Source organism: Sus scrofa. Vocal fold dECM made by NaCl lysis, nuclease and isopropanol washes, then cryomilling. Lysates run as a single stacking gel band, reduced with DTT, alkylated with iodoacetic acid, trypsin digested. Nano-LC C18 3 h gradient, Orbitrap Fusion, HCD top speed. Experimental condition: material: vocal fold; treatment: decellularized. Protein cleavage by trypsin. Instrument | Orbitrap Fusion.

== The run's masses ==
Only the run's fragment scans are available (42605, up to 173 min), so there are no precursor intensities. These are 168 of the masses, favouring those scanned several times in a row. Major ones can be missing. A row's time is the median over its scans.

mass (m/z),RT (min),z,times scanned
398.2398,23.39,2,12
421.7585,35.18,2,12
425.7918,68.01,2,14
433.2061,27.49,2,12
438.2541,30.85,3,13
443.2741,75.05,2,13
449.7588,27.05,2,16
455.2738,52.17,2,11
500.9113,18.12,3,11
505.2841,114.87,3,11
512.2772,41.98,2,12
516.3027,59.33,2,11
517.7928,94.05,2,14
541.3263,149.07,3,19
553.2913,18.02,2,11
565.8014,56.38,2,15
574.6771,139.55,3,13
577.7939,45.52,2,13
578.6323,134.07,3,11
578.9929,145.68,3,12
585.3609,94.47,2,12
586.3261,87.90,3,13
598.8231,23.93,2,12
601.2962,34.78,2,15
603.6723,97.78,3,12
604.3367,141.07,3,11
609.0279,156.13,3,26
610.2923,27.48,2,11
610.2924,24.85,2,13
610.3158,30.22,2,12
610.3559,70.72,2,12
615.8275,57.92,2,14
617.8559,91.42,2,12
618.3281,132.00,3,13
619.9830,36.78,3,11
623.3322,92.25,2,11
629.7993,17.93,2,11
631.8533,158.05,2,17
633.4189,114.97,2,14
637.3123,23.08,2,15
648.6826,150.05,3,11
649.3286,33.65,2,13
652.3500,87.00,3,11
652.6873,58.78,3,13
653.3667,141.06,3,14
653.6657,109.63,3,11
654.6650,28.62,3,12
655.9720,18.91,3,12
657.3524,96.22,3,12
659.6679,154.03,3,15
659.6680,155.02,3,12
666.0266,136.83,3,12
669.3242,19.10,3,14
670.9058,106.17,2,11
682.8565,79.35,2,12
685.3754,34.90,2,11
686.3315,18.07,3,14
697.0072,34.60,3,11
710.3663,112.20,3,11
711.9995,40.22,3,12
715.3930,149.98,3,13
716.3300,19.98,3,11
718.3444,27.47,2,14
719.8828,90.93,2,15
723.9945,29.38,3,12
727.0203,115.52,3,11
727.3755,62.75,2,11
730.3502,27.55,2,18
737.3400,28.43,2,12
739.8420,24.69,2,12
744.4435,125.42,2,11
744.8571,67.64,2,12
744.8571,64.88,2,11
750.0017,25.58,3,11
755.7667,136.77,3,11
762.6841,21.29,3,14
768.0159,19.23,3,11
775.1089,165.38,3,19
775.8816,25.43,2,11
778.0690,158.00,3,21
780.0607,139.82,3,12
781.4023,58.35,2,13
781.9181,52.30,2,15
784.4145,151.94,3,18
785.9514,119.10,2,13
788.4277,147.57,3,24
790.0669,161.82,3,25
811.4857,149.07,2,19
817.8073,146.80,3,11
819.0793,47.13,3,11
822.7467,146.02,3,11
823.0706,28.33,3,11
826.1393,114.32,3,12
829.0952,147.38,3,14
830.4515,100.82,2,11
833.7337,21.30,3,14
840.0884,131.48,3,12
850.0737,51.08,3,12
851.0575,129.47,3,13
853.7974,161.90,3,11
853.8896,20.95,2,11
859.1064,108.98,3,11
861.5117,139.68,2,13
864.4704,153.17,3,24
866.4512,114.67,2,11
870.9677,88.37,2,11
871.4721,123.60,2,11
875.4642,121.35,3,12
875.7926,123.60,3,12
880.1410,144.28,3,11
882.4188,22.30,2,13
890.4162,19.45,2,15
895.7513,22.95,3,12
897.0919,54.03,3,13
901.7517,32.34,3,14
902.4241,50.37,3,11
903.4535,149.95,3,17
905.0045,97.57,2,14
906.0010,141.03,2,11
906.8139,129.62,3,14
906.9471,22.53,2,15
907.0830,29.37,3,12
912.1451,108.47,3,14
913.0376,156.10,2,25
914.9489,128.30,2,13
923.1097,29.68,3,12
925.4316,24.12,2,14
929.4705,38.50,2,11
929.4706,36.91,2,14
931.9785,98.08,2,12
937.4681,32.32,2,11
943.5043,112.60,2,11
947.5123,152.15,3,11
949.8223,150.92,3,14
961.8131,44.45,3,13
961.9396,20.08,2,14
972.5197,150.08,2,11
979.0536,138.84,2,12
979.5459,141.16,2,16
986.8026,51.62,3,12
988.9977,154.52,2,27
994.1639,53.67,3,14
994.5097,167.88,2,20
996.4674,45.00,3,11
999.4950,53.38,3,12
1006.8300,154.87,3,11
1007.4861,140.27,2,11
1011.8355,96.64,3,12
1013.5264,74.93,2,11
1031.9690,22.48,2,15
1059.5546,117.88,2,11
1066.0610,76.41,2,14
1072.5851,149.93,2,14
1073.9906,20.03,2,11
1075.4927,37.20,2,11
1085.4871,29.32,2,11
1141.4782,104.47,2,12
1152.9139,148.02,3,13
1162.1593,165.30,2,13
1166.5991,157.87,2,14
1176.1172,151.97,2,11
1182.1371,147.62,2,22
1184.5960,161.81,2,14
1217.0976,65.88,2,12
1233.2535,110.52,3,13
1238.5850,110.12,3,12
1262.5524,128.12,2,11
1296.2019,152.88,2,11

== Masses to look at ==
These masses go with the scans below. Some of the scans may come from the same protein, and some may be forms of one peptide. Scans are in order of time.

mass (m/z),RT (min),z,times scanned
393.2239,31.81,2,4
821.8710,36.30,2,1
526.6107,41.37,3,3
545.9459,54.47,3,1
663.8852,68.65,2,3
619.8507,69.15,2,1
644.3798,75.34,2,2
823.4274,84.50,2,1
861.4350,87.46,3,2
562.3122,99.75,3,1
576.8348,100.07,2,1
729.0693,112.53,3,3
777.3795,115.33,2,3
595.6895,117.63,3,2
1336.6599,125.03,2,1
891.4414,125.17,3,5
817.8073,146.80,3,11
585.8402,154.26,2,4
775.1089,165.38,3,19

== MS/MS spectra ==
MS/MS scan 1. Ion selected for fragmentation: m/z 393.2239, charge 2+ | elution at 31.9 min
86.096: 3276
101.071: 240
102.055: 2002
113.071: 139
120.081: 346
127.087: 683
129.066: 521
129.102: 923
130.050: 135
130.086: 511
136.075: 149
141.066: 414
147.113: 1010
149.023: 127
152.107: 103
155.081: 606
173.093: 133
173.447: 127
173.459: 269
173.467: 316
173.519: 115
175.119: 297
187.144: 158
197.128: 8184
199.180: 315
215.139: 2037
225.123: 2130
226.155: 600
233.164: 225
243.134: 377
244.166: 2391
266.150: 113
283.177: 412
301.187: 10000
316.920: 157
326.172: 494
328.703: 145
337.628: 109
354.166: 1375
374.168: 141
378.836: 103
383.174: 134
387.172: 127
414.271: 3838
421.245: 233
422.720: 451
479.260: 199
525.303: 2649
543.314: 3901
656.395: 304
What each peak is: y1 147.113; y2 244.166; y3 301.187; y4 414.271; y5 543.314; y6 656.395; y6++ 328.703; b2 243.134; y1-H2O 129.102; y1-NH3 130.086; y2-H2O 226.155; y3-H2O 283.177; y5-H2O 525.303; b2-H2O 225.123; b3-H2O 354.166; a1 102.055; a2 215.139; internal GP-CO 127.087; internal GP 155.081; imm. L/I 86.096
Peptide matches: {"ELELGPK": 0.99}

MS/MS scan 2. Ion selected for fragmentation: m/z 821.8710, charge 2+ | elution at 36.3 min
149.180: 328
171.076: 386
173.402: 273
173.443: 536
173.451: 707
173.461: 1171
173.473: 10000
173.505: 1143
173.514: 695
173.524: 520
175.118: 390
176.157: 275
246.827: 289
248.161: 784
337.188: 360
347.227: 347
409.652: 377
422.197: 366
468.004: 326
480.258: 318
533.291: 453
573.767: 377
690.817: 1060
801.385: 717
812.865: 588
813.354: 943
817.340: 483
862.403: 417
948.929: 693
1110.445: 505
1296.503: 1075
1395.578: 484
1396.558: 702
What each peak is: y2 248.161; y3 347.227; y5 533.291; y12++ 690.817; b9 1110.445; b11 1296.503; b12 1395.578; parent-H2O++ 812.865; parent-NH3++ 813.354
Peptide matches: {"FDEGRNDFEGEVTK": 0.90}

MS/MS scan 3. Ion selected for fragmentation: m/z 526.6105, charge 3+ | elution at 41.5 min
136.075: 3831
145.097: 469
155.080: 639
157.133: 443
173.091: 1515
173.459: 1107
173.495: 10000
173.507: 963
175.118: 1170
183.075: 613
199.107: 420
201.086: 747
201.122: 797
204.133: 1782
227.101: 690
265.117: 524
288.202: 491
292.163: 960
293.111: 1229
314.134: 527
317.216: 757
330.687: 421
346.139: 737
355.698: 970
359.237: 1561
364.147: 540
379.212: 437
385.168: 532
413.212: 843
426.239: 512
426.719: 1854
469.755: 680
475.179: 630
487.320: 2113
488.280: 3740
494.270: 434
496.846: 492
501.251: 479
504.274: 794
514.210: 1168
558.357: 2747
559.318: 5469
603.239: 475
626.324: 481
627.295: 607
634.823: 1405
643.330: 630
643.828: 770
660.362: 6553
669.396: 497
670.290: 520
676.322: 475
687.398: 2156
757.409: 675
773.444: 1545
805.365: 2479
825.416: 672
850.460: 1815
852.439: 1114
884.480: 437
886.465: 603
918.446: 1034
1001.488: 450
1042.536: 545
What each peak is: y1 175.118; y2 288.202; y3 359.237; y4 488.280; y5 559.318; y6 660.362; y6++ 330.687; y7 773.444; y12++ 643.828; b2 292.163; b6 676.322; b7 805.365; b8 918.446; y6-NH3 643.330; y8-H2O 884.480; y10-H2O 1042.536; y12-H2O++ 634.823; b9-H2O 1001.488; b9-H2O++ 501.251; internal TA-CO 145.097; internal TA-H2O 155.080; internal TA 173.091; internal AE-H2O 183.075; internal PE-CO 199.107; internal AE 201.086; internal PE 227.101; internal PES 314.134; internal PESA 385.168; internal PESAE 514.210; internal PESAEL 627.295; imm. Y 136.075
Peptide matches: {"YKPESAELTAEAIR": 0.99}

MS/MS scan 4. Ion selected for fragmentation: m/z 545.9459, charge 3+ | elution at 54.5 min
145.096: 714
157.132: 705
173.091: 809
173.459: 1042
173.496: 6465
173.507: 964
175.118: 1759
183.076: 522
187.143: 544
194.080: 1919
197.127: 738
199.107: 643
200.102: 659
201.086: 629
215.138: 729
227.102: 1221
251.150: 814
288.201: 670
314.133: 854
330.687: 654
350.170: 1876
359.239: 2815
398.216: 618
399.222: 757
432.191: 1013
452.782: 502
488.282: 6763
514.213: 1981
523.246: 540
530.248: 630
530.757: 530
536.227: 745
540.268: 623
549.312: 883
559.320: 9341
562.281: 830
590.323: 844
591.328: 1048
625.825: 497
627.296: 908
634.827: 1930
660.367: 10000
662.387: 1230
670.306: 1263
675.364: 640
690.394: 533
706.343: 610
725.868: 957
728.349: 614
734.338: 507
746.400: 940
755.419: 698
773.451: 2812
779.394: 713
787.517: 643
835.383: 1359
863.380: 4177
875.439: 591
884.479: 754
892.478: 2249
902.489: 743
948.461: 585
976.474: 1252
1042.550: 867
Compared with scan 3, this peptide measures about 58.01 Da heavier. Shared peaks include scan 3's y1, y2, y3, y4, y5, y6, y6++ and y7. Moved by the same mass: that scan's b2 to 350.170, b6 to 734.338, b7 to 863.380.
What each peak is: y1 175.118; y2 288.201; y3 359.239; y4 488.282; y5 559.320; y6 660.367; y6++ 330.687; y7 773.451; y8 902.489; b2 350.170; b6 734.338; b7 863.380; b7++ 432.191; y8-H2O 884.479; y10-H2O 1042.550; y12-H2O++ 634.827; b9-H2O++ 530.248; a6 706.343; a7 835.383; parent-NH3+++ 540.268; internal TA-CO 145.096; internal TA 173.091; internal AE-H2O 183.076; internal LT-CO 187.143; internal LT-H2O 197.127; internal PE-CO 199.107; internal AE 201.086; internal LT 215.138; internal PE 227.102; internal PES 314.133; internal PESAE 514.213; internal PESAEL 627.296
Peptide matches: {"YK[Carboxymethyl]PESAELTAEAIR": 0.75, "none of these": 0.25}

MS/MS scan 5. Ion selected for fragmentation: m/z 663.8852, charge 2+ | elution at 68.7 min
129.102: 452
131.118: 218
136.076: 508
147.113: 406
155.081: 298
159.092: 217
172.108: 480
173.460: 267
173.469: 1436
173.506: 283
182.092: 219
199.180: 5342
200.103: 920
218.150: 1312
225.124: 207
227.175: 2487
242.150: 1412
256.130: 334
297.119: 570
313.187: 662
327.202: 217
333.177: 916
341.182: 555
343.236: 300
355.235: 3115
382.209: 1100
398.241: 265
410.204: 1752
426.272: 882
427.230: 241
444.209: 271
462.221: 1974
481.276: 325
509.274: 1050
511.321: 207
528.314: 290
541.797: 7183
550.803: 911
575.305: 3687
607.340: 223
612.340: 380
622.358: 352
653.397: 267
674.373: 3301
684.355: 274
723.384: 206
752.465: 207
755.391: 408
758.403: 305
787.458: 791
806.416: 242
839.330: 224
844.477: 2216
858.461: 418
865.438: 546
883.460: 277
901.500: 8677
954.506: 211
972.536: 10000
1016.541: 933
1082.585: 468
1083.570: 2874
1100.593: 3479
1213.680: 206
What each peak is: y1 147.113; y2 218.150; y3 333.177; y4 462.221; y5 575.305; y6 674.373; y7 787.458; y8 844.477; y9 901.500; y10 972.536; y11 1100.593; y11++ 550.803; y12 1213.680; y12++ 607.340; b2 227.175; b3 355.235; b4 426.272; b7 653.397; b8 752.465; y1-H2O 129.102; y4-H2O 444.209; y11-H2O 1082.585; y11-NH3 1083.570; y11-H2O++ 541.797; a2 199.180; internal QA-CO 172.108; internal QA 200.103; internal LQ 242.150; internal LQA 313.187; internal GGLV 327.202
Peptide matches: {"LLQAGGLVIEDAK": 0.99}

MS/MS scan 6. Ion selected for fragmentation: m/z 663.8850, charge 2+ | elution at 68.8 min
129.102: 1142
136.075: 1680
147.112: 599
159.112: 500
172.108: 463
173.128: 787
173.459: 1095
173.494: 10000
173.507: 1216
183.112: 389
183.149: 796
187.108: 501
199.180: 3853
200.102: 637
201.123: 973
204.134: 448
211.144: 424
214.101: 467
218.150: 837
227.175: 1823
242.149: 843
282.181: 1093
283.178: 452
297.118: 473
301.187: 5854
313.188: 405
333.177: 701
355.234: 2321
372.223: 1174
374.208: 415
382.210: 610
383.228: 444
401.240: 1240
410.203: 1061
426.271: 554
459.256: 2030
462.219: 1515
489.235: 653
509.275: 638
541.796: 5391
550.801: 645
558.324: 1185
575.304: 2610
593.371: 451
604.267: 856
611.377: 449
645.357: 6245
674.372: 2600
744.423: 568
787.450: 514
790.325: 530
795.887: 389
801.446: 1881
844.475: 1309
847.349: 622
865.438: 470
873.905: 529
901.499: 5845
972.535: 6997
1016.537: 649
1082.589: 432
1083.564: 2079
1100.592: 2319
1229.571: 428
The same precursor as scan 5 and at about the same time. Shared peaks include scan 5's y5, y6, y7, y8, y9, y10, y11 and y11++.
What each peak is: y1 147.112; y2 218.150; y3 333.177; y4 462.219; y5 575.304; y6 674.372; y7 787.450; y8 844.475; y9 901.499; y10 972.535; y11 1100.592; y11++ 550.801; b2 227.175; b3 355.234; b4 426.271; y1-H2O 129.102; y2-NH3 201.123; y11-H2O 1082.589; y11-NH3 1083.564; y11-H2O++ 541.796; a2 199.180; internal QA-CO 172.108; internal QA 200.102; internal LQ 242.149; internal LQA 313.188
Peptide matches: {"LLQAGGLVIEDAK": 0.99}
Probably mixed in: VTVTPIYDDGEGVSVSAPGK, charge 3, m/z 664.34; its peaks: y2 204.134; y3 301.187; y4 372.223; b4 401.240; y5 459.256; y6 558.324; b6 611.377; y7 645.357; y8 744.423; y9 801.446

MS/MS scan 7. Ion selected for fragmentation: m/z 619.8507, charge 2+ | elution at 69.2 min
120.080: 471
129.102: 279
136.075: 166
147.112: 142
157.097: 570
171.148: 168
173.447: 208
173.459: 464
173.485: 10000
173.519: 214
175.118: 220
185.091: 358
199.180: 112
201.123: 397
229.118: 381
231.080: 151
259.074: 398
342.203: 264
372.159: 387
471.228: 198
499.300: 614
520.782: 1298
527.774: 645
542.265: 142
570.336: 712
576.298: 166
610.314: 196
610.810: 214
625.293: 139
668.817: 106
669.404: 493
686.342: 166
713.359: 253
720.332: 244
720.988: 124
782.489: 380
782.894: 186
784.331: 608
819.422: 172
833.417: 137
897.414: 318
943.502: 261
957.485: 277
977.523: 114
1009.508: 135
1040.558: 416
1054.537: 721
What each peak is: y1 175.118; y5 499.300; y6 570.336; y7 669.404; y8 782.489; y9 943.502; y10 1040.558; y10++ 520.782; a2 171.148
Peptide matches: {"VVPC[Carboxymethyl]LVAPVAGR": 0.99}

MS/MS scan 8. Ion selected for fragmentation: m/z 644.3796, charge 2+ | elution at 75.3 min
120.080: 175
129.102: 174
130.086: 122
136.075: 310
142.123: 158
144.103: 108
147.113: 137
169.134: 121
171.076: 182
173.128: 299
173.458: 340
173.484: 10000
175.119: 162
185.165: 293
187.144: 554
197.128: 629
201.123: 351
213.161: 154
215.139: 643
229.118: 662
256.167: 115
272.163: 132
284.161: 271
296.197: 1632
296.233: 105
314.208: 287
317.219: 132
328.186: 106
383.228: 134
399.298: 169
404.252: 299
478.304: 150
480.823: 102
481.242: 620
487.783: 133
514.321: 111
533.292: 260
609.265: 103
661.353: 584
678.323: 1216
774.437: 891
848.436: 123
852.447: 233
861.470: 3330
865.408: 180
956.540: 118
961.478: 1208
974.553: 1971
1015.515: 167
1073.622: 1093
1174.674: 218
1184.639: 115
What each peak is: y1 147.113; y3 317.219; y4 404.252; y5 533.292; y6 661.353; y7 774.437; y8 861.470; y9 974.553; y9++ 487.783; y10 1073.622; y11 1174.674; b2 215.139; b3 314.208; b5 514.321; y1-H2O 129.102; y1-NH3 130.086; y9-H2O 956.540; b2-H2O 197.128; b3-H2O 296.197; a2 187.144; internal TV-CO 173.128; internal VL-CO 185.165; internal TV 201.123; internal VL 213.161
Peptide matches: {"LTVLSLQESGLK": 0.99}

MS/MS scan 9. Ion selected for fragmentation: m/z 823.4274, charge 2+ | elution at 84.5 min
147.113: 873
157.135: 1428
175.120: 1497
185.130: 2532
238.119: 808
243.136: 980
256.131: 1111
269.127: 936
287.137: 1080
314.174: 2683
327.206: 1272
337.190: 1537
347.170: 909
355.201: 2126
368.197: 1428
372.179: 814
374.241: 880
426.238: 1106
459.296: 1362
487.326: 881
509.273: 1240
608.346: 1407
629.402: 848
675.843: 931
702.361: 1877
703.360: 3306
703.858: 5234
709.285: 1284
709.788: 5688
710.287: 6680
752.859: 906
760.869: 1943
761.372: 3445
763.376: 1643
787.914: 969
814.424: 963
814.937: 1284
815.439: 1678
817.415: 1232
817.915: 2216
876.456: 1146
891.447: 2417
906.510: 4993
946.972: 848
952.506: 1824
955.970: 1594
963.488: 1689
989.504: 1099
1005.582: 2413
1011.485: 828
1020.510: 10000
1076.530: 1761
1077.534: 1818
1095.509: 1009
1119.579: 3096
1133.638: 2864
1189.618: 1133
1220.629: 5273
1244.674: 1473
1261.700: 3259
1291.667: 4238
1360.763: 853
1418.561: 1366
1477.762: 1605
What each peak is: y1 147.113; y3 374.241; y4 487.326; y6 763.376; y7 876.456; y8 963.488; y9 1020.510; y10 1119.579; y11 1220.629; y12 1291.667; y14 1477.762; y15++ 787.914; b3 256.131; b4 355.201; b5 426.238; b3-H2O 238.119; b4-H2O 337.190; b6-H2O 509.273; b7-H2O 608.346; a4 327.206; parent-H2O++ 814.424
Peptide matches: {"APSVATVGSIC[Carboxymethyl]DLNLK": 0.99}
Probably mixed in: GQTVQQVYNAVGALAK, charge 2, m/z 823.95; its peaks: b3 287.137; y5 459.296; y7 629.402; y9 906.510; y10 1005.582; y11 1133.638; y12 1261.700; y13 1360.763

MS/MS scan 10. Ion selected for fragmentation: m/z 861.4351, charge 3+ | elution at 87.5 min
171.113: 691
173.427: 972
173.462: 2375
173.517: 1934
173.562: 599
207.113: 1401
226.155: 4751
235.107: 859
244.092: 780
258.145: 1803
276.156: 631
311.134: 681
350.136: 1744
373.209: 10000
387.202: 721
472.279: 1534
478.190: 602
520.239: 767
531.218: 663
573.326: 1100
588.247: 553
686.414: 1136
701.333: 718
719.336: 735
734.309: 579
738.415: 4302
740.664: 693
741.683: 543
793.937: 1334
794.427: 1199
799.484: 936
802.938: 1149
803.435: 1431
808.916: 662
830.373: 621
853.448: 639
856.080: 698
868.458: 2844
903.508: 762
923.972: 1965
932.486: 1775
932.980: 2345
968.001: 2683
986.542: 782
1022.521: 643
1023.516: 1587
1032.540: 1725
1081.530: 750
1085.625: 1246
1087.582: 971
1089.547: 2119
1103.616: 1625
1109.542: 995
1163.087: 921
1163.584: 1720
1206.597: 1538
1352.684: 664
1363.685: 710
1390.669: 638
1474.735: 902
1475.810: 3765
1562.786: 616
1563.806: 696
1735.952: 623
What each peak is: y2 276.156; y3 373.209; y4 472.279; y5 573.326; y6 686.414; y7 799.484; y13 1475.810; y13++ 738.415; y14++ 802.938; y15++ 868.458; y16++ 932.486; y17++ 968.001; y19++ 1089.547; y20++ 1163.087; y21++ 1206.597; b2 171.113; b3 258.145; b5 520.239; b7 719.336; y14-H2O++ 793.937; y14-NH3++ 794.427; y16-NH3++ 923.972; y18-NH3++ 1023.516; b4-H2O 387.202; b7-H2O 701.333; b8-NH3 830.373; internal SF-CO 207.113; internal PK 226.155; internal SF 235.107; internal DQ 244.092; internal SFD 350.136; internal SFDQ 478.190; y14++ 13C 803.435; y16++ 13C 932.980; y20++ 13C 1163.584
Peptide matches: {"GISFDQAQMEPSQNHLLLTVPKE": 0.99}

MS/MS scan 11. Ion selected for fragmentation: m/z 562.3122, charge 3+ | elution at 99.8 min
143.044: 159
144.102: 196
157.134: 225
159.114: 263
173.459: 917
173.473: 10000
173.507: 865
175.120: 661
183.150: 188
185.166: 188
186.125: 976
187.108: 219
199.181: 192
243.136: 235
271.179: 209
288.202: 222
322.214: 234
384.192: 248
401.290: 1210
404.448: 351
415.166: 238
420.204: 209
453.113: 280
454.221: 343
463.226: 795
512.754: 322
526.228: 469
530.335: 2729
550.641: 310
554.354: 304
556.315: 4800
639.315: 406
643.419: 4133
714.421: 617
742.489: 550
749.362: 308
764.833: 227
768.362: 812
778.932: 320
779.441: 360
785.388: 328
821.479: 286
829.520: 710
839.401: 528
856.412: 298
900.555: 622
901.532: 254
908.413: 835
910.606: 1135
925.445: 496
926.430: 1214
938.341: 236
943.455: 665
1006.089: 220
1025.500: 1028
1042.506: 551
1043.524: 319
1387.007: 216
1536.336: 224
What each peak is: y1 175.120; y2 288.202; y3 401.290; y4 530.335; y5 643.419; y5++ 322.214; y6 742.489; y7 829.520; y8 900.555; y12++ 714.421; y13++ 778.932; b6 785.388; b7 856.412; b8 943.455; b9 1042.506; y2-NH3 271.179; b4-NH3 526.228; b5-NH3 639.315; b6-NH3 768.362; b6-H2O++ 384.192; b7-NH3 839.401; b7-NH3++ 420.204; b8-H2O 925.445; b8-NH3 926.430; b8-H2O++ 463.226; b9-NH3 1025.500; b9-H2O++ 512.754; parent-H2O+++ 556.315; internal SV-CO 159.114; internal SV 187.108; internal LE 243.136
Peptide matches: {"QEERLEASVLELLR": 0.99}

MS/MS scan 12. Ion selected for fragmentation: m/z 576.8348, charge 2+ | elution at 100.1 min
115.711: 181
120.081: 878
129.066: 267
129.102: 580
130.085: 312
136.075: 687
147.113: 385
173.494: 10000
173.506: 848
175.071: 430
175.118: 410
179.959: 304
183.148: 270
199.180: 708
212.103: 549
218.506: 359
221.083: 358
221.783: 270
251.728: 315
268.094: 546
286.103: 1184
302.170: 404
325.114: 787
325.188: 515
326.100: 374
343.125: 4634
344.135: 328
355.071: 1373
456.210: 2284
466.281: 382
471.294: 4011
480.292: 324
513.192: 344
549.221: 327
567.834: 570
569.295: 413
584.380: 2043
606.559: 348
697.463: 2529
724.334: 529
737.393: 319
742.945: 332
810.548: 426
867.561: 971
What each peak is: y1 147.113; y4 471.294; y5 584.380; y6 697.463; y7 810.548; y8 867.561; b2 286.103; b3 343.125; b4 456.210; b5 569.295; y1-H2O 129.102; y1-NH3 130.085; b2-H2O 268.094; b3-H2O 325.114; b3-NH3 326.100; parent-H2O++ 567.834; internal PN 212.103; internal LPN 325.188
Peptide matches: {"[Formyl]-EQGLLLPNIK": 0.90}

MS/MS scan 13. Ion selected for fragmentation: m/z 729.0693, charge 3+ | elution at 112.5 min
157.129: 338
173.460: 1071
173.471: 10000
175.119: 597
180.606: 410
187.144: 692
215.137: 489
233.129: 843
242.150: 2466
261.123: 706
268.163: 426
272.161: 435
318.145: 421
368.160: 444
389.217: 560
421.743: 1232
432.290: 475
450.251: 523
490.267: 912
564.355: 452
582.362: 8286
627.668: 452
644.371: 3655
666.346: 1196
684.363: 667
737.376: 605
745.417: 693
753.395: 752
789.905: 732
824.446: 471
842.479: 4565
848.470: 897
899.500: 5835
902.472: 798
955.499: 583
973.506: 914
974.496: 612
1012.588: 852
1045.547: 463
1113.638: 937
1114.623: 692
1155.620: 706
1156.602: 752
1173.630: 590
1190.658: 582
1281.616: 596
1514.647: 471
What each peak is: y6 582.362; y7 745.417; y8 842.479; y8++ 421.743; y9 899.500; y9++ 450.251; y10 1012.588; y11 1113.638; y17++ 848.470; b2 242.150; b3 389.217; b4 490.267; b8 902.472; b9 973.506; b11 1173.630; b9-H2O 955.499; b11-H2O 1155.620; b11-NH3 1156.602; internal PY-CO 233.129; internal PY 261.123; internal SIA 272.161; internal GPY 318.145
Peptide matches: {"LQFTPN[Deamidated]SIAVTLGPYPPGLAK": 0.95}

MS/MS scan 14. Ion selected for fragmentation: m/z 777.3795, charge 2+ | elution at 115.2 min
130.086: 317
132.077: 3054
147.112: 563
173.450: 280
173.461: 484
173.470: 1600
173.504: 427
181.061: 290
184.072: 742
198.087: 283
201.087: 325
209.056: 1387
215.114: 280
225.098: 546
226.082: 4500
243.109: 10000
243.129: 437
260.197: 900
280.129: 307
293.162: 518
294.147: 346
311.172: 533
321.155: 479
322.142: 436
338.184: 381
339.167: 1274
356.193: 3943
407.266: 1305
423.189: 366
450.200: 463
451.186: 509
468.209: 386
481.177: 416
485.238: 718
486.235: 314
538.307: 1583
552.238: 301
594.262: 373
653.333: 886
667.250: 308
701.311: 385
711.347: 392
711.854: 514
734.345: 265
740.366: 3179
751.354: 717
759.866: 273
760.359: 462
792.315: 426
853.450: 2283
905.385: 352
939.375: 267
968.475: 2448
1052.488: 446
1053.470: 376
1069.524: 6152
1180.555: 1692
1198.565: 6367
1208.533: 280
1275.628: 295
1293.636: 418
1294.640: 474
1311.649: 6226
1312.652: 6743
What each peak is: y1 147.112; y2 260.197; y3 407.266; y4 538.307; y5 653.333; y6 740.366; y7 853.450; y8 968.475; y9 1069.524; y10 1198.565; y11 1311.649; b2 243.109; b3 356.193; b4 485.238; b6 701.311; y1-NH3 130.086; y10-H2O 1180.555; y11-H2O 1293.636; y12-H2O++ 711.347; b2-H2O 225.098; b2-NH3 226.082; b3-H2O 338.184; b3-NH3 339.167; b4-NH3 468.209; a2 215.114; internal SDMF 481.177; y12-H2O++ 13C 711.854; y11-H2O 13C 1294.640; y11 13C 1312.652
Peptide matches: {"NQLETDISDMFLK": 0.99}

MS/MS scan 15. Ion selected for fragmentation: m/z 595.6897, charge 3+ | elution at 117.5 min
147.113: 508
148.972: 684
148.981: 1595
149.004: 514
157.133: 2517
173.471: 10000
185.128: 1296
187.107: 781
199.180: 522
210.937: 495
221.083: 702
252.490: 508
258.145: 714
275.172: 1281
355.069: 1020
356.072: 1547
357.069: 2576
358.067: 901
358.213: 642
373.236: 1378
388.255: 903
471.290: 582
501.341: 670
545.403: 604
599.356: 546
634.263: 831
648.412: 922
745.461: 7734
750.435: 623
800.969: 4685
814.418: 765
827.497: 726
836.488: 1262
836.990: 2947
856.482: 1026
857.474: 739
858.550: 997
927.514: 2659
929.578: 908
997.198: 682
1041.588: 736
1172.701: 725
What each peak is: y1 147.113; y2 275.172; y3 388.255; y4 501.341; y5 648.412; y6 745.461; y6++ 373.236; y7 858.550; y8 929.578; y10 1172.701; y13++ 750.435; y14++ 800.969; y15++ 836.488; b2 185.128; b8 856.482; b9 927.514; y2-NH3 258.145; y15-H2O++ 827.497; a2 157.133; internal LPF 358.213; internal PFLLQ 599.356
Peptide matches: {"LATDVLDKALPFLLQK": 0.99}

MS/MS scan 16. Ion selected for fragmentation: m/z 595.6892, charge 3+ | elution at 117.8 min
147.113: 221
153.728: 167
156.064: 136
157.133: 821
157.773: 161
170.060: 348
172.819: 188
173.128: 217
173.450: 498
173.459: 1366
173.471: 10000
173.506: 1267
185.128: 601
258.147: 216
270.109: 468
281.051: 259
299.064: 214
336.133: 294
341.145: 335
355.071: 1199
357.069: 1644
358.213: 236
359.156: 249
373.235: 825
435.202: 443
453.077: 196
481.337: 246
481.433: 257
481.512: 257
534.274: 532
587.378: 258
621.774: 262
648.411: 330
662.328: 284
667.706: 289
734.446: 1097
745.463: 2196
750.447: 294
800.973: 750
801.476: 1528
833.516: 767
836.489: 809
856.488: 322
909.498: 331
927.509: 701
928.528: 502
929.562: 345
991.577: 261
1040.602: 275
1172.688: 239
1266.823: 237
Same precursor as scan 15 and at about the same time. Shared peaks include that scan's b9, y1, y5, y6, y6++, y13++, y14++ and y15++.
What each peak is: y1 147.113; y5 648.411; y6 745.463; y6++ 373.235; y13++ 750.447; y14++ 800.973; y15++ 836.489; b2 185.128; b8 856.488; b9 927.509; b10 1040.602; y2-NH3 258.147; b9-H2O 909.498; a2 157.133; internal LPF 358.213
Peptide matches: {"LATDVLDKALPFLLQK": 0.99}

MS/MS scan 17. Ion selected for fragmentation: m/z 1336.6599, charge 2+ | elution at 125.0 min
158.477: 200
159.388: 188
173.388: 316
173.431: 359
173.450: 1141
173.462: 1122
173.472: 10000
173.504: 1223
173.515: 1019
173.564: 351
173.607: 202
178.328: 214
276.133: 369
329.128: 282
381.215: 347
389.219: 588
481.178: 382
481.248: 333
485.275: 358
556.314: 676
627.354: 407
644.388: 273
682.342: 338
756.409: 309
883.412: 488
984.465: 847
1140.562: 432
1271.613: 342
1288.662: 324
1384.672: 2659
What each peak is: y3 381.215; y6 682.342; y8 883.412; y9 984.465; y11 1140.562; y13 1384.672; b2 276.133; b3 389.219; b6 644.388; b12 1288.662; b4-NH3 485.275; b5-NH3 556.314; b6-NH3 627.354; b12-NH3 1271.613
Peptide matches: {"QFLLAAEATDDIPFGVTSNSDVFSK": 0.90}

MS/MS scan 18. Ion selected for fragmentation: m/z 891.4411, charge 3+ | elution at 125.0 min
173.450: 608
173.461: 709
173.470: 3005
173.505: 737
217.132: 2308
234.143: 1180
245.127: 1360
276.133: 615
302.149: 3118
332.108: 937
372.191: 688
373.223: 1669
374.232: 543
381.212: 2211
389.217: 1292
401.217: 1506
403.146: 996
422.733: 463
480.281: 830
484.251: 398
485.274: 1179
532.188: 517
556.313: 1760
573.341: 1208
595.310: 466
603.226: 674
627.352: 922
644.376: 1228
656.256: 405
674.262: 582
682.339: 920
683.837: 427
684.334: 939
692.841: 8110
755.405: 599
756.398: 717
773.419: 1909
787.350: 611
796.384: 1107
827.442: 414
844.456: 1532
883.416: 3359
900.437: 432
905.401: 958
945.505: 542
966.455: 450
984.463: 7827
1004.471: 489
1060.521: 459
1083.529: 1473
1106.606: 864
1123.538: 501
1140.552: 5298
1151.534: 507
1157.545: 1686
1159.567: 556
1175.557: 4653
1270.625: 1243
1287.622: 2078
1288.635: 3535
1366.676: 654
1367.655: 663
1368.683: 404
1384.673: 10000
The same neutral mass as scan 17, in a different charge state and at about the same time. Shared peaks include that scan's b6, b12, y3, y6, y8, y9, y11 and y13.
What each peak is: y2 234.143; y3 381.212; y4 480.281; y5 595.310; y6 682.339; y7 796.384; y8 883.416; y9 984.463; y10 1083.529; y11 1140.552; y12 1287.622; y13 1384.673; y13++ 692.841; b2 276.133; b3 389.217; b5 573.341; b6 644.376; b7 773.419; b8 844.456; b9 945.505; b10 1060.521; b11 1175.557; b12 1288.635; y9-H2O 966.455; y13-NH3 1367.655; y13-H2O++ 683.837; y13-NH3++ 684.334; b3-NH3 372.191; b4-NH3 485.274; b5-NH3 556.313; b6-NH3 627.352; b7-H2O 755.405; b7-NH3 756.398; b11-H2O 1157.545; b12-H2O 1270.625; internal PF-CO 217.132; internal PF 245.127; internal PFG 302.149; internal TDD 332.108; internal PFGV 401.217; internal ATDD 403.146
Peptide matches: {"QFLLAAEATDDIPFGVTSNSDVFSK": 0.99}

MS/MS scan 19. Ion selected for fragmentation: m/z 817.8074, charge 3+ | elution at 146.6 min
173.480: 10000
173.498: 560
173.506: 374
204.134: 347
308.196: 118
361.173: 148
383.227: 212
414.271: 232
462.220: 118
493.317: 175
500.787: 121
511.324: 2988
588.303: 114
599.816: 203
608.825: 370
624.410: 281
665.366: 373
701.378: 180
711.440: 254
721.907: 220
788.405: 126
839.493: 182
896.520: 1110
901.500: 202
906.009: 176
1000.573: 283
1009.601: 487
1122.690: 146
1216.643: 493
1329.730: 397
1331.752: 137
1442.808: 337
What each peak is: y2 204.134; y4 414.271; y5 511.324; y6 624.410; y7 711.440; y8 839.493; y9 896.520; y10 1009.601; y11 1122.690; b6 588.303; b7 701.378; b9 901.500; b10 1000.573; b10++ 500.787; b12 1216.643; b12++ 608.825; b13 1329.730; b13++ 665.366; b14 1442.808; b14++ 721.907; b12-H2O++ 599.816; internal LPP 308.196
Peptide matches: {"KSSGLDLSLVTDLLLGQSLPPLGK": 0.99}

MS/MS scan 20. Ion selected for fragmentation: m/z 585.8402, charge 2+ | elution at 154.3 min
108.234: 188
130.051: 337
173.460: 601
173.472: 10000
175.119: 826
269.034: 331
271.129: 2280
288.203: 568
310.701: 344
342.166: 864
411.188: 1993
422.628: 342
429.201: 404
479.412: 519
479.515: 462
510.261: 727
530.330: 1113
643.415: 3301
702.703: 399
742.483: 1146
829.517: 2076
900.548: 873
Compared with scan 11, this peptide measures about 514.25 Da lighter. Shared peaks include that scan's y1, y2, y4, y5, y6, y7 and y8. Shifted by that mass: scan 11's b7 to 342.166 (b3 here), b8 to 429.201 (b4 here).
What each peak is: y1 175.119; y2 288.203; y4 530.330; y5 643.415; y6 742.483; y7 829.517; y8 900.548; b2 271.129; b3 342.166; b4 429.201; b4-H2O 411.188; b5-H2O 510.261
Peptide matches: {"[Formyl]-LEASVLELLR": 0.90}

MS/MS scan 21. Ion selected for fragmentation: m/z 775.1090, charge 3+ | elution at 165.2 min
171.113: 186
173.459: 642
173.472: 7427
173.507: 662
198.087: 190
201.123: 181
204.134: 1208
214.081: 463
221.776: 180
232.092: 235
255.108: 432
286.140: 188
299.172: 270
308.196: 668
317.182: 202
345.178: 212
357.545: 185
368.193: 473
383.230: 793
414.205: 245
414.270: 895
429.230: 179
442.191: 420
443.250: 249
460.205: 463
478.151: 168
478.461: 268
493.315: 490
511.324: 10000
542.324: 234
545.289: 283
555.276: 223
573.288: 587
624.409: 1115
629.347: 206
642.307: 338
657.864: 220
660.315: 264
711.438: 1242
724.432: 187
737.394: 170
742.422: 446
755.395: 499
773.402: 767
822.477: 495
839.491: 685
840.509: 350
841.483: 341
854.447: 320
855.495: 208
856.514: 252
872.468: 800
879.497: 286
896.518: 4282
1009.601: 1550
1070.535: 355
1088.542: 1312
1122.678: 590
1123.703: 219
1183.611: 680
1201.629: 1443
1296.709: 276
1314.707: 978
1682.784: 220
Against scan 19, the neutral mass is about 128.10 Da lighter. Recurring here: that scan's y4, y5, y6, y7, y8, y9, y10 and y11. Shifted by that mass: scan 19's b6 to 460.205 (b5 here), b7 to 573.288 (b6 here), b9 to 773.402 (b8 here), b10 to 872.468 (b9 here), b12 to 1088.542 (b11 here).
What each peak is: y2 204.134; y4 414.270; y5 511.324; y6 624.409; y7 711.438; y8 839.491; y9 896.518; y10 1009.601; y11 1122.678; b3 232.092; b4 345.178; b5 460.205; b6 573.288; b7 660.315; b8 773.402; b9 872.468; b11 1088.542; b12 1201.629; b13 1314.707; y8-NH3 822.477; y9-NH3 879.497; b3-H2O 214.081; b5-H2O 442.191; b6-H2O 555.276; b7-H2O 642.307; b8-H2O 755.395; b11-H2O 1070.535; b12-H2O 1183.611; b13-H2O 1296.709; a4 317.182; a6 545.289; internal GL 171.113; internal LS 201.123; internal GLD 286.140; internal LGQ 299.172; internal LPP 308.196; internal LDLS 429.230; internal TDLL 443.250
Peptide matches: {"SSGLDLSLVTDLLLGQSLPPLGK": 0.99}

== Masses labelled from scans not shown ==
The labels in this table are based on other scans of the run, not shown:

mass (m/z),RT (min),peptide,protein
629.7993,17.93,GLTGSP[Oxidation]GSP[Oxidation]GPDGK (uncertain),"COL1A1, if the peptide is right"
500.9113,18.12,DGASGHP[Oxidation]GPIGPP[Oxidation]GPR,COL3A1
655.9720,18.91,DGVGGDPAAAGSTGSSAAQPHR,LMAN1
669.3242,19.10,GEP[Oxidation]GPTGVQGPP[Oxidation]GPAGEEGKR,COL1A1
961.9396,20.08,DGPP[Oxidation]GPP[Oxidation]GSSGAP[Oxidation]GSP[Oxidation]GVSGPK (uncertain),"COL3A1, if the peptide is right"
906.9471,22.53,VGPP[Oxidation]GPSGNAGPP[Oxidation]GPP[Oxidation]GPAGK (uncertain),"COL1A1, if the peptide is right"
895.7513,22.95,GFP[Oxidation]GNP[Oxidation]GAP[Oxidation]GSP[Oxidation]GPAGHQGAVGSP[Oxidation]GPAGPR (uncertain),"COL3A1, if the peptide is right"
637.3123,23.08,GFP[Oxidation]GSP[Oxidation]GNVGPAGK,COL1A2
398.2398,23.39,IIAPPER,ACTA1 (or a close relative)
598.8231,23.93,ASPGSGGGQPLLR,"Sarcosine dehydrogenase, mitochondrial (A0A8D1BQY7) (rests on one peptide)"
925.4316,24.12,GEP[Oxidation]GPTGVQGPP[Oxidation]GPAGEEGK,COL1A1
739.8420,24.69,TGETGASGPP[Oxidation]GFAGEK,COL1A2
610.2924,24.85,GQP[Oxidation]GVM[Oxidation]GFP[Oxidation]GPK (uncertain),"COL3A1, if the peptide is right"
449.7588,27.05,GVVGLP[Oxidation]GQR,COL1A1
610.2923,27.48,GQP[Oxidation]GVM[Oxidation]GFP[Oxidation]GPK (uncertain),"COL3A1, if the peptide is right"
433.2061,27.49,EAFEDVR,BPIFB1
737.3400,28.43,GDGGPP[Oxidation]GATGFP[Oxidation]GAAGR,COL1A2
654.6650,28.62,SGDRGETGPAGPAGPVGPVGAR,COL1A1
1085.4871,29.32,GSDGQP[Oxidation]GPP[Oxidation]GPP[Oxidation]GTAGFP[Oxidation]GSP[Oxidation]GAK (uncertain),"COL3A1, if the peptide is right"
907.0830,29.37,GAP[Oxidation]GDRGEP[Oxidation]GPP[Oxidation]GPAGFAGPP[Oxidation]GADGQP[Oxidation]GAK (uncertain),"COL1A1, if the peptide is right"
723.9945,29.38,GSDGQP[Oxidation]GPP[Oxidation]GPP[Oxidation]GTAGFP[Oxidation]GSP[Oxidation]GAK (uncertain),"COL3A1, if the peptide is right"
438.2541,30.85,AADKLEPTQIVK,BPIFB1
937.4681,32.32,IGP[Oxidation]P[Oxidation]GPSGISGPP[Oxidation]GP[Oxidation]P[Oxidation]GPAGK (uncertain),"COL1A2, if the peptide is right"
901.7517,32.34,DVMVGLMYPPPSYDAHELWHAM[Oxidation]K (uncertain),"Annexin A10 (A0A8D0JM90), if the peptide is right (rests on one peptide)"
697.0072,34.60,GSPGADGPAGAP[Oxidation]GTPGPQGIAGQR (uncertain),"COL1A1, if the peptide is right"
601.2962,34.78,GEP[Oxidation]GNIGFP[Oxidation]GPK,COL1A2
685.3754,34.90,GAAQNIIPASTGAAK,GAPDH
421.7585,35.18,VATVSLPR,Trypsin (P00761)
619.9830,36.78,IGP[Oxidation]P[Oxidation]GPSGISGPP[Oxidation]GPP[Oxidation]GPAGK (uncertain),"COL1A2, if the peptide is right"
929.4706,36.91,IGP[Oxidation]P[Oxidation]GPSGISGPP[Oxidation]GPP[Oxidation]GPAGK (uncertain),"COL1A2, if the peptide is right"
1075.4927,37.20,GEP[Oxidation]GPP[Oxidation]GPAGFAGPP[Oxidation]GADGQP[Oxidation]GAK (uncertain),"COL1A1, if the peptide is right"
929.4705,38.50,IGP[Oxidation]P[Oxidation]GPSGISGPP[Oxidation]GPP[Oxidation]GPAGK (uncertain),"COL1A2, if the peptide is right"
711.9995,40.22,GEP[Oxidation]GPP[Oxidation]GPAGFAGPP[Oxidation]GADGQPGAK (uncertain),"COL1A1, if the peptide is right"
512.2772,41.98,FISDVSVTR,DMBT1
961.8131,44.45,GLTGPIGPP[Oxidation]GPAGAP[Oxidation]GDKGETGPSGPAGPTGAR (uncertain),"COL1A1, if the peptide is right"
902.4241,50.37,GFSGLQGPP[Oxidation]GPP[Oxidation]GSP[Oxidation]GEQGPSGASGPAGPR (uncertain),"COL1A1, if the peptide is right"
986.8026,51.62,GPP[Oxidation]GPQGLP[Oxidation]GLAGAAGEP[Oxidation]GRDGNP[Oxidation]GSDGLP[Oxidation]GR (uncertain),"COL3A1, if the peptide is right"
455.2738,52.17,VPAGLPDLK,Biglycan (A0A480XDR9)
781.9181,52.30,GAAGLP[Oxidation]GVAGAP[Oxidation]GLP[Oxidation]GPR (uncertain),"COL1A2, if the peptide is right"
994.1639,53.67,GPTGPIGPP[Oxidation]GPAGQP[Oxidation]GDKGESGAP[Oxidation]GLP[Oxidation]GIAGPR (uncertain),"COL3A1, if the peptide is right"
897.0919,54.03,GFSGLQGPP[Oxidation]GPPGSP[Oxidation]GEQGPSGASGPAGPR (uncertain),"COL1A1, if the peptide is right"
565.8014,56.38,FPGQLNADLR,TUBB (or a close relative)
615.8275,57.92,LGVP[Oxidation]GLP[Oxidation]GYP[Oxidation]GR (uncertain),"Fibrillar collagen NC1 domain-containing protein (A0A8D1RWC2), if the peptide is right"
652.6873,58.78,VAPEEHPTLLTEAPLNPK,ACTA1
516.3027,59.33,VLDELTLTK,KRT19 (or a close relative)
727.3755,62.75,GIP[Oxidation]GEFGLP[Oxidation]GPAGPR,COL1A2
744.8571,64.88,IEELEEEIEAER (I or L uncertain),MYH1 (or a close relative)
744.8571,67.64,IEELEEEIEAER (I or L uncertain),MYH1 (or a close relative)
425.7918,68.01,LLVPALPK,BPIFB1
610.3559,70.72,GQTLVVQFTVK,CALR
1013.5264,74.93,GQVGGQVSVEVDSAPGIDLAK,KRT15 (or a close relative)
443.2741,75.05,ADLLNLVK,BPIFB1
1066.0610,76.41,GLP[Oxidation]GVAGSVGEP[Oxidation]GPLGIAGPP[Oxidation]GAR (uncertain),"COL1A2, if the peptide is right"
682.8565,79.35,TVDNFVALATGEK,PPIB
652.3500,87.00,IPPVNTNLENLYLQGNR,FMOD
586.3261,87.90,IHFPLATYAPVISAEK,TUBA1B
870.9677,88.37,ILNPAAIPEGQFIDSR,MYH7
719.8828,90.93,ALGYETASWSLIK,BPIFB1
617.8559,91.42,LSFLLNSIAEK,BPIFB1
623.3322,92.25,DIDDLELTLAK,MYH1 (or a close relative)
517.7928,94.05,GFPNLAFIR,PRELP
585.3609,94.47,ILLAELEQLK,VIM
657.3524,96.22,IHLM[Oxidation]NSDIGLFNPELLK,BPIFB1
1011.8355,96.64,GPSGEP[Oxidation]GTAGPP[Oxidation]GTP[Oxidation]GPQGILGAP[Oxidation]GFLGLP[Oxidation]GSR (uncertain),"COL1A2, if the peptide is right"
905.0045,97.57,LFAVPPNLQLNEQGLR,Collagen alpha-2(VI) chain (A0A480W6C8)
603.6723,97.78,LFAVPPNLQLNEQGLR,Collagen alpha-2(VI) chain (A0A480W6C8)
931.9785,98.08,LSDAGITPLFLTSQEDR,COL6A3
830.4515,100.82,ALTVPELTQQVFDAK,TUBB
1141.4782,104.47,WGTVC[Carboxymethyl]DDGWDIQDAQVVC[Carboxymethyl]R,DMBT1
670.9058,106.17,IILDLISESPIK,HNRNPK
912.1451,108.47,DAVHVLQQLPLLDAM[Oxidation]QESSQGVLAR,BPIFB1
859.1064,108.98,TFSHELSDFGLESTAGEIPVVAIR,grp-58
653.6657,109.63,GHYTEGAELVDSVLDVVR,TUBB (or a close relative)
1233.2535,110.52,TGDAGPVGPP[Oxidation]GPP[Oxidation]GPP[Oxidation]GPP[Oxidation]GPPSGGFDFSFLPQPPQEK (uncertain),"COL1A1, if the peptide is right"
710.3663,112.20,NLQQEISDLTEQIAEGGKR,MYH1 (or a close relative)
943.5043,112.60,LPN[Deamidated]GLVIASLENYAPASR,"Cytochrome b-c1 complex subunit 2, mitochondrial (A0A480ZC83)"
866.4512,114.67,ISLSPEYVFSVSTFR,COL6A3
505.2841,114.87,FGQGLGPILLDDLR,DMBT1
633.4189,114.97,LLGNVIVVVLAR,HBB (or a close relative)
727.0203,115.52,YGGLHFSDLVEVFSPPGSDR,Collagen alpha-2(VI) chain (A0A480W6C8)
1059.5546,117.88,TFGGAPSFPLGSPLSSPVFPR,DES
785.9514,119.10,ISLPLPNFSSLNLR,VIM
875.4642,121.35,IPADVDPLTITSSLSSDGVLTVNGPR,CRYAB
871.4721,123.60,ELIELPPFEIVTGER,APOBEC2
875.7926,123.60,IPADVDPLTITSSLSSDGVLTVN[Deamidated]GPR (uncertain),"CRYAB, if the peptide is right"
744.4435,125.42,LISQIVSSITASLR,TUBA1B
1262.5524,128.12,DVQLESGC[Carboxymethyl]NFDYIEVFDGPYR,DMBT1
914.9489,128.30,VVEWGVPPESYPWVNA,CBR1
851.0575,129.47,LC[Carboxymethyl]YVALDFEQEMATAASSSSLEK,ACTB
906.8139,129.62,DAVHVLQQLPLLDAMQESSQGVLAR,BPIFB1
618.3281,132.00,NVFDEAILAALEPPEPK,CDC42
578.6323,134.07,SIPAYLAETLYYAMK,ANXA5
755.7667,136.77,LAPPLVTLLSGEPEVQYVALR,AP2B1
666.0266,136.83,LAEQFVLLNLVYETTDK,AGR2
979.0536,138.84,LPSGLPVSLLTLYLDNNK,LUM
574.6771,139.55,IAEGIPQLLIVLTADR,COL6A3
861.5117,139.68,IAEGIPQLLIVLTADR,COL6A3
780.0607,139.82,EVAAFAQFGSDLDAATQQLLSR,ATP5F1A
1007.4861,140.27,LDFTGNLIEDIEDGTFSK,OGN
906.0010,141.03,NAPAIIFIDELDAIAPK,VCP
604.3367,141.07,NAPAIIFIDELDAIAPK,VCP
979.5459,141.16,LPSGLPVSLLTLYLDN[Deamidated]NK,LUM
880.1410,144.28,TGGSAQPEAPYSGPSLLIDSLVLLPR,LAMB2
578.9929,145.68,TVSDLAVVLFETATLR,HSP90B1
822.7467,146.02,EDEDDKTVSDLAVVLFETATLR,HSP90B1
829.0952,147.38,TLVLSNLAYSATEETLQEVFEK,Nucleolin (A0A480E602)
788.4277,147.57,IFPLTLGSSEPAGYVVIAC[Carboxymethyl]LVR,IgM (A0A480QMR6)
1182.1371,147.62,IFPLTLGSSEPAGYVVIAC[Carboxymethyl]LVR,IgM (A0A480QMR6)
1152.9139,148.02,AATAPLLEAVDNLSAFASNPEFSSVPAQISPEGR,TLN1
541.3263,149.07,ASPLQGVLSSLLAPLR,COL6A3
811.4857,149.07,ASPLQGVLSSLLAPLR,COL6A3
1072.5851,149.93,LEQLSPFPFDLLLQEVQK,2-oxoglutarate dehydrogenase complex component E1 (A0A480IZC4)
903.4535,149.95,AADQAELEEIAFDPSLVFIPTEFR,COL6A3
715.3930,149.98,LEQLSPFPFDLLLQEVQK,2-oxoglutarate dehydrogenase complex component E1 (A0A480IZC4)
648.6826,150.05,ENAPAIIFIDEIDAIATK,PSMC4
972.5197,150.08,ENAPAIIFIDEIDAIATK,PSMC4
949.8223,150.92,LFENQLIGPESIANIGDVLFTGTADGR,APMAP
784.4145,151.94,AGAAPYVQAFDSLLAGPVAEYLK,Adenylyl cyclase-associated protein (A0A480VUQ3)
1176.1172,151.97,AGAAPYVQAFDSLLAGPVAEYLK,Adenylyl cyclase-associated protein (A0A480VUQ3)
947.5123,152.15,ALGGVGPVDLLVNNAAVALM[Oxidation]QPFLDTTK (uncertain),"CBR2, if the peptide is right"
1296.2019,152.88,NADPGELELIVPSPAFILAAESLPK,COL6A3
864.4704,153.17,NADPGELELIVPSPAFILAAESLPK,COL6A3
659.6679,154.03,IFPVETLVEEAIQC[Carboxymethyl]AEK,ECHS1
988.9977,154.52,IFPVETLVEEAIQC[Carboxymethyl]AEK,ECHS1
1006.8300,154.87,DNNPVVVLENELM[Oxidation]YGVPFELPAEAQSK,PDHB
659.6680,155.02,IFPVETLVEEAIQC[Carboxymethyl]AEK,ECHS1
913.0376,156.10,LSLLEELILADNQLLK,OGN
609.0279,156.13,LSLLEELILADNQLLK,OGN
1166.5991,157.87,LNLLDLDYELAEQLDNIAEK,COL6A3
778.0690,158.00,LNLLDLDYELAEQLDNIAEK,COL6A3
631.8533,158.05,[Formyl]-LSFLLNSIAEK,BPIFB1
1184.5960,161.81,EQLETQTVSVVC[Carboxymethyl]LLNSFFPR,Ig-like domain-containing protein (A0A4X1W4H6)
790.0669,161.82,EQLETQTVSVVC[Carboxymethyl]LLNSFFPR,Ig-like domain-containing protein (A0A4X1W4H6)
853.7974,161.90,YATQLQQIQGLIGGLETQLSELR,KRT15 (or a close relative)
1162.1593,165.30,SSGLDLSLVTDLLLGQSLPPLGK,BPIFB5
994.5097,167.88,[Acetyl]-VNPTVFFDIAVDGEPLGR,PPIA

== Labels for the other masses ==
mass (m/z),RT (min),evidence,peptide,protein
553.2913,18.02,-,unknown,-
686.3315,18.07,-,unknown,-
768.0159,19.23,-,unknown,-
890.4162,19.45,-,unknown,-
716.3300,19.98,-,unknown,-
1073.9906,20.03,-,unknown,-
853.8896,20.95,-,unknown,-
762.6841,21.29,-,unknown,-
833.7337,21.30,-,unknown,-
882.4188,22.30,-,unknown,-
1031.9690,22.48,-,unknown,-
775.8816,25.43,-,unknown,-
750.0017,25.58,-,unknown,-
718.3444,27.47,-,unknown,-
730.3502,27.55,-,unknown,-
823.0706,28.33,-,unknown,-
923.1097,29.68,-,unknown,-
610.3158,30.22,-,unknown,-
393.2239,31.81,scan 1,ELELGPK,BPIFB5
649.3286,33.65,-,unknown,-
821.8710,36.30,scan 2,FDEGRNDFEGEVTK,Protein disulfide-isomerase (A0A8D0VI39)
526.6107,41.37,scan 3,YKPESAELTAEAIR,Protein disulfide-isomerase (A0A8D0VI39)
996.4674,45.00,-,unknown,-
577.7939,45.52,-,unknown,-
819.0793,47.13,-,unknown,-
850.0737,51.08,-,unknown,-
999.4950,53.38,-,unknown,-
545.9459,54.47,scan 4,YK[Carboxymethyl]PESAELTAEAIR (uncertain),"Protein disulfide-isomerase (A0A8D0VI39), if the peptide is right"
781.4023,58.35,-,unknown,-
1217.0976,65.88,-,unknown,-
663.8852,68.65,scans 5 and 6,LLQAGGLVIEDAK,BPIFB5
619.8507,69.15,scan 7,VVPC[Carboxymethyl]LVAPVAGR,Filamin-B isoform 2 (A0A480YXA1)
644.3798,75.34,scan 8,LTVLSLQESGLK,Filamin-B isoform 2 (A0A480YXA1)
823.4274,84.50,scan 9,APSVATVGSIC[Carboxymethyl]DLNLK,Filamin-B isoform 2 (A0A480YXA1)
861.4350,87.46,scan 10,GISFDQAQMEPSQNHLLLTVPKE,BPIFB5
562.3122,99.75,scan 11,QEERLEASVLELLR,BPIFB5
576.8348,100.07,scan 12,[Formyl]-EQGLLLPNIK,BPIFB5
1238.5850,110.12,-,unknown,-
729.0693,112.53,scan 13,LQFTPN[Deamidated]SIAVTLGPYPPGLAK,BPIFB5
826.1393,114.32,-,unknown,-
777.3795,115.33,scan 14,NQLETDISDMFLK,BPIFB5
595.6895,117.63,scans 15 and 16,LATDVLDKALPFLLQK,BPIFB5
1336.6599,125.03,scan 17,QFLLAAEATDDIPFGVTSNSDVFSK,Protein disulfide-isomerase (A0A8D0VI39)
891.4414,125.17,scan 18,QFLLAAEATDDIPFGVTSNSDVFSK,Protein disulfide-isomerase (A0A8D0VI39)
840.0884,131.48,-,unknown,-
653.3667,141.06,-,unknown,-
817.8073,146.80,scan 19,KSSGLDLSLVTDLLLGQSLPPLGK,BPIFB5
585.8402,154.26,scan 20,[Formyl]-LEASVLELLR,BPIFB5
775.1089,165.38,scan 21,SSGLDLSLVTDLLLGQSLPPLGK,BPIFB5

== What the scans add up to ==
- Scans 1, 5, 6, 10, 11, 12, 13, 14, 15, 16, 19, 20 and 21: 11 peptides of Long palate lung and nasal epithelium protein 5 (BPIFB5, A0A4X1T131). These scans cover residues 32-44, 80-116, 200-215, 339-345, 413-447 and 460-492 of its 492 residues.
- Scans 2, 3, 17 and 18: 3 peptides of Protein disulfide-isomerase (A0A8D0VI39). These scans cover residues 168-192, 206-219 and 324-337 of its 505 residues. Scan 4 may belong here too.
- Scans 7, 8 and 9: 3 peptides of Filamin-B isoform 2 (A0A480YXA1). These scans cover residues 1018-1029, 2153-2168 and 2338-2349 of its 2650 residues.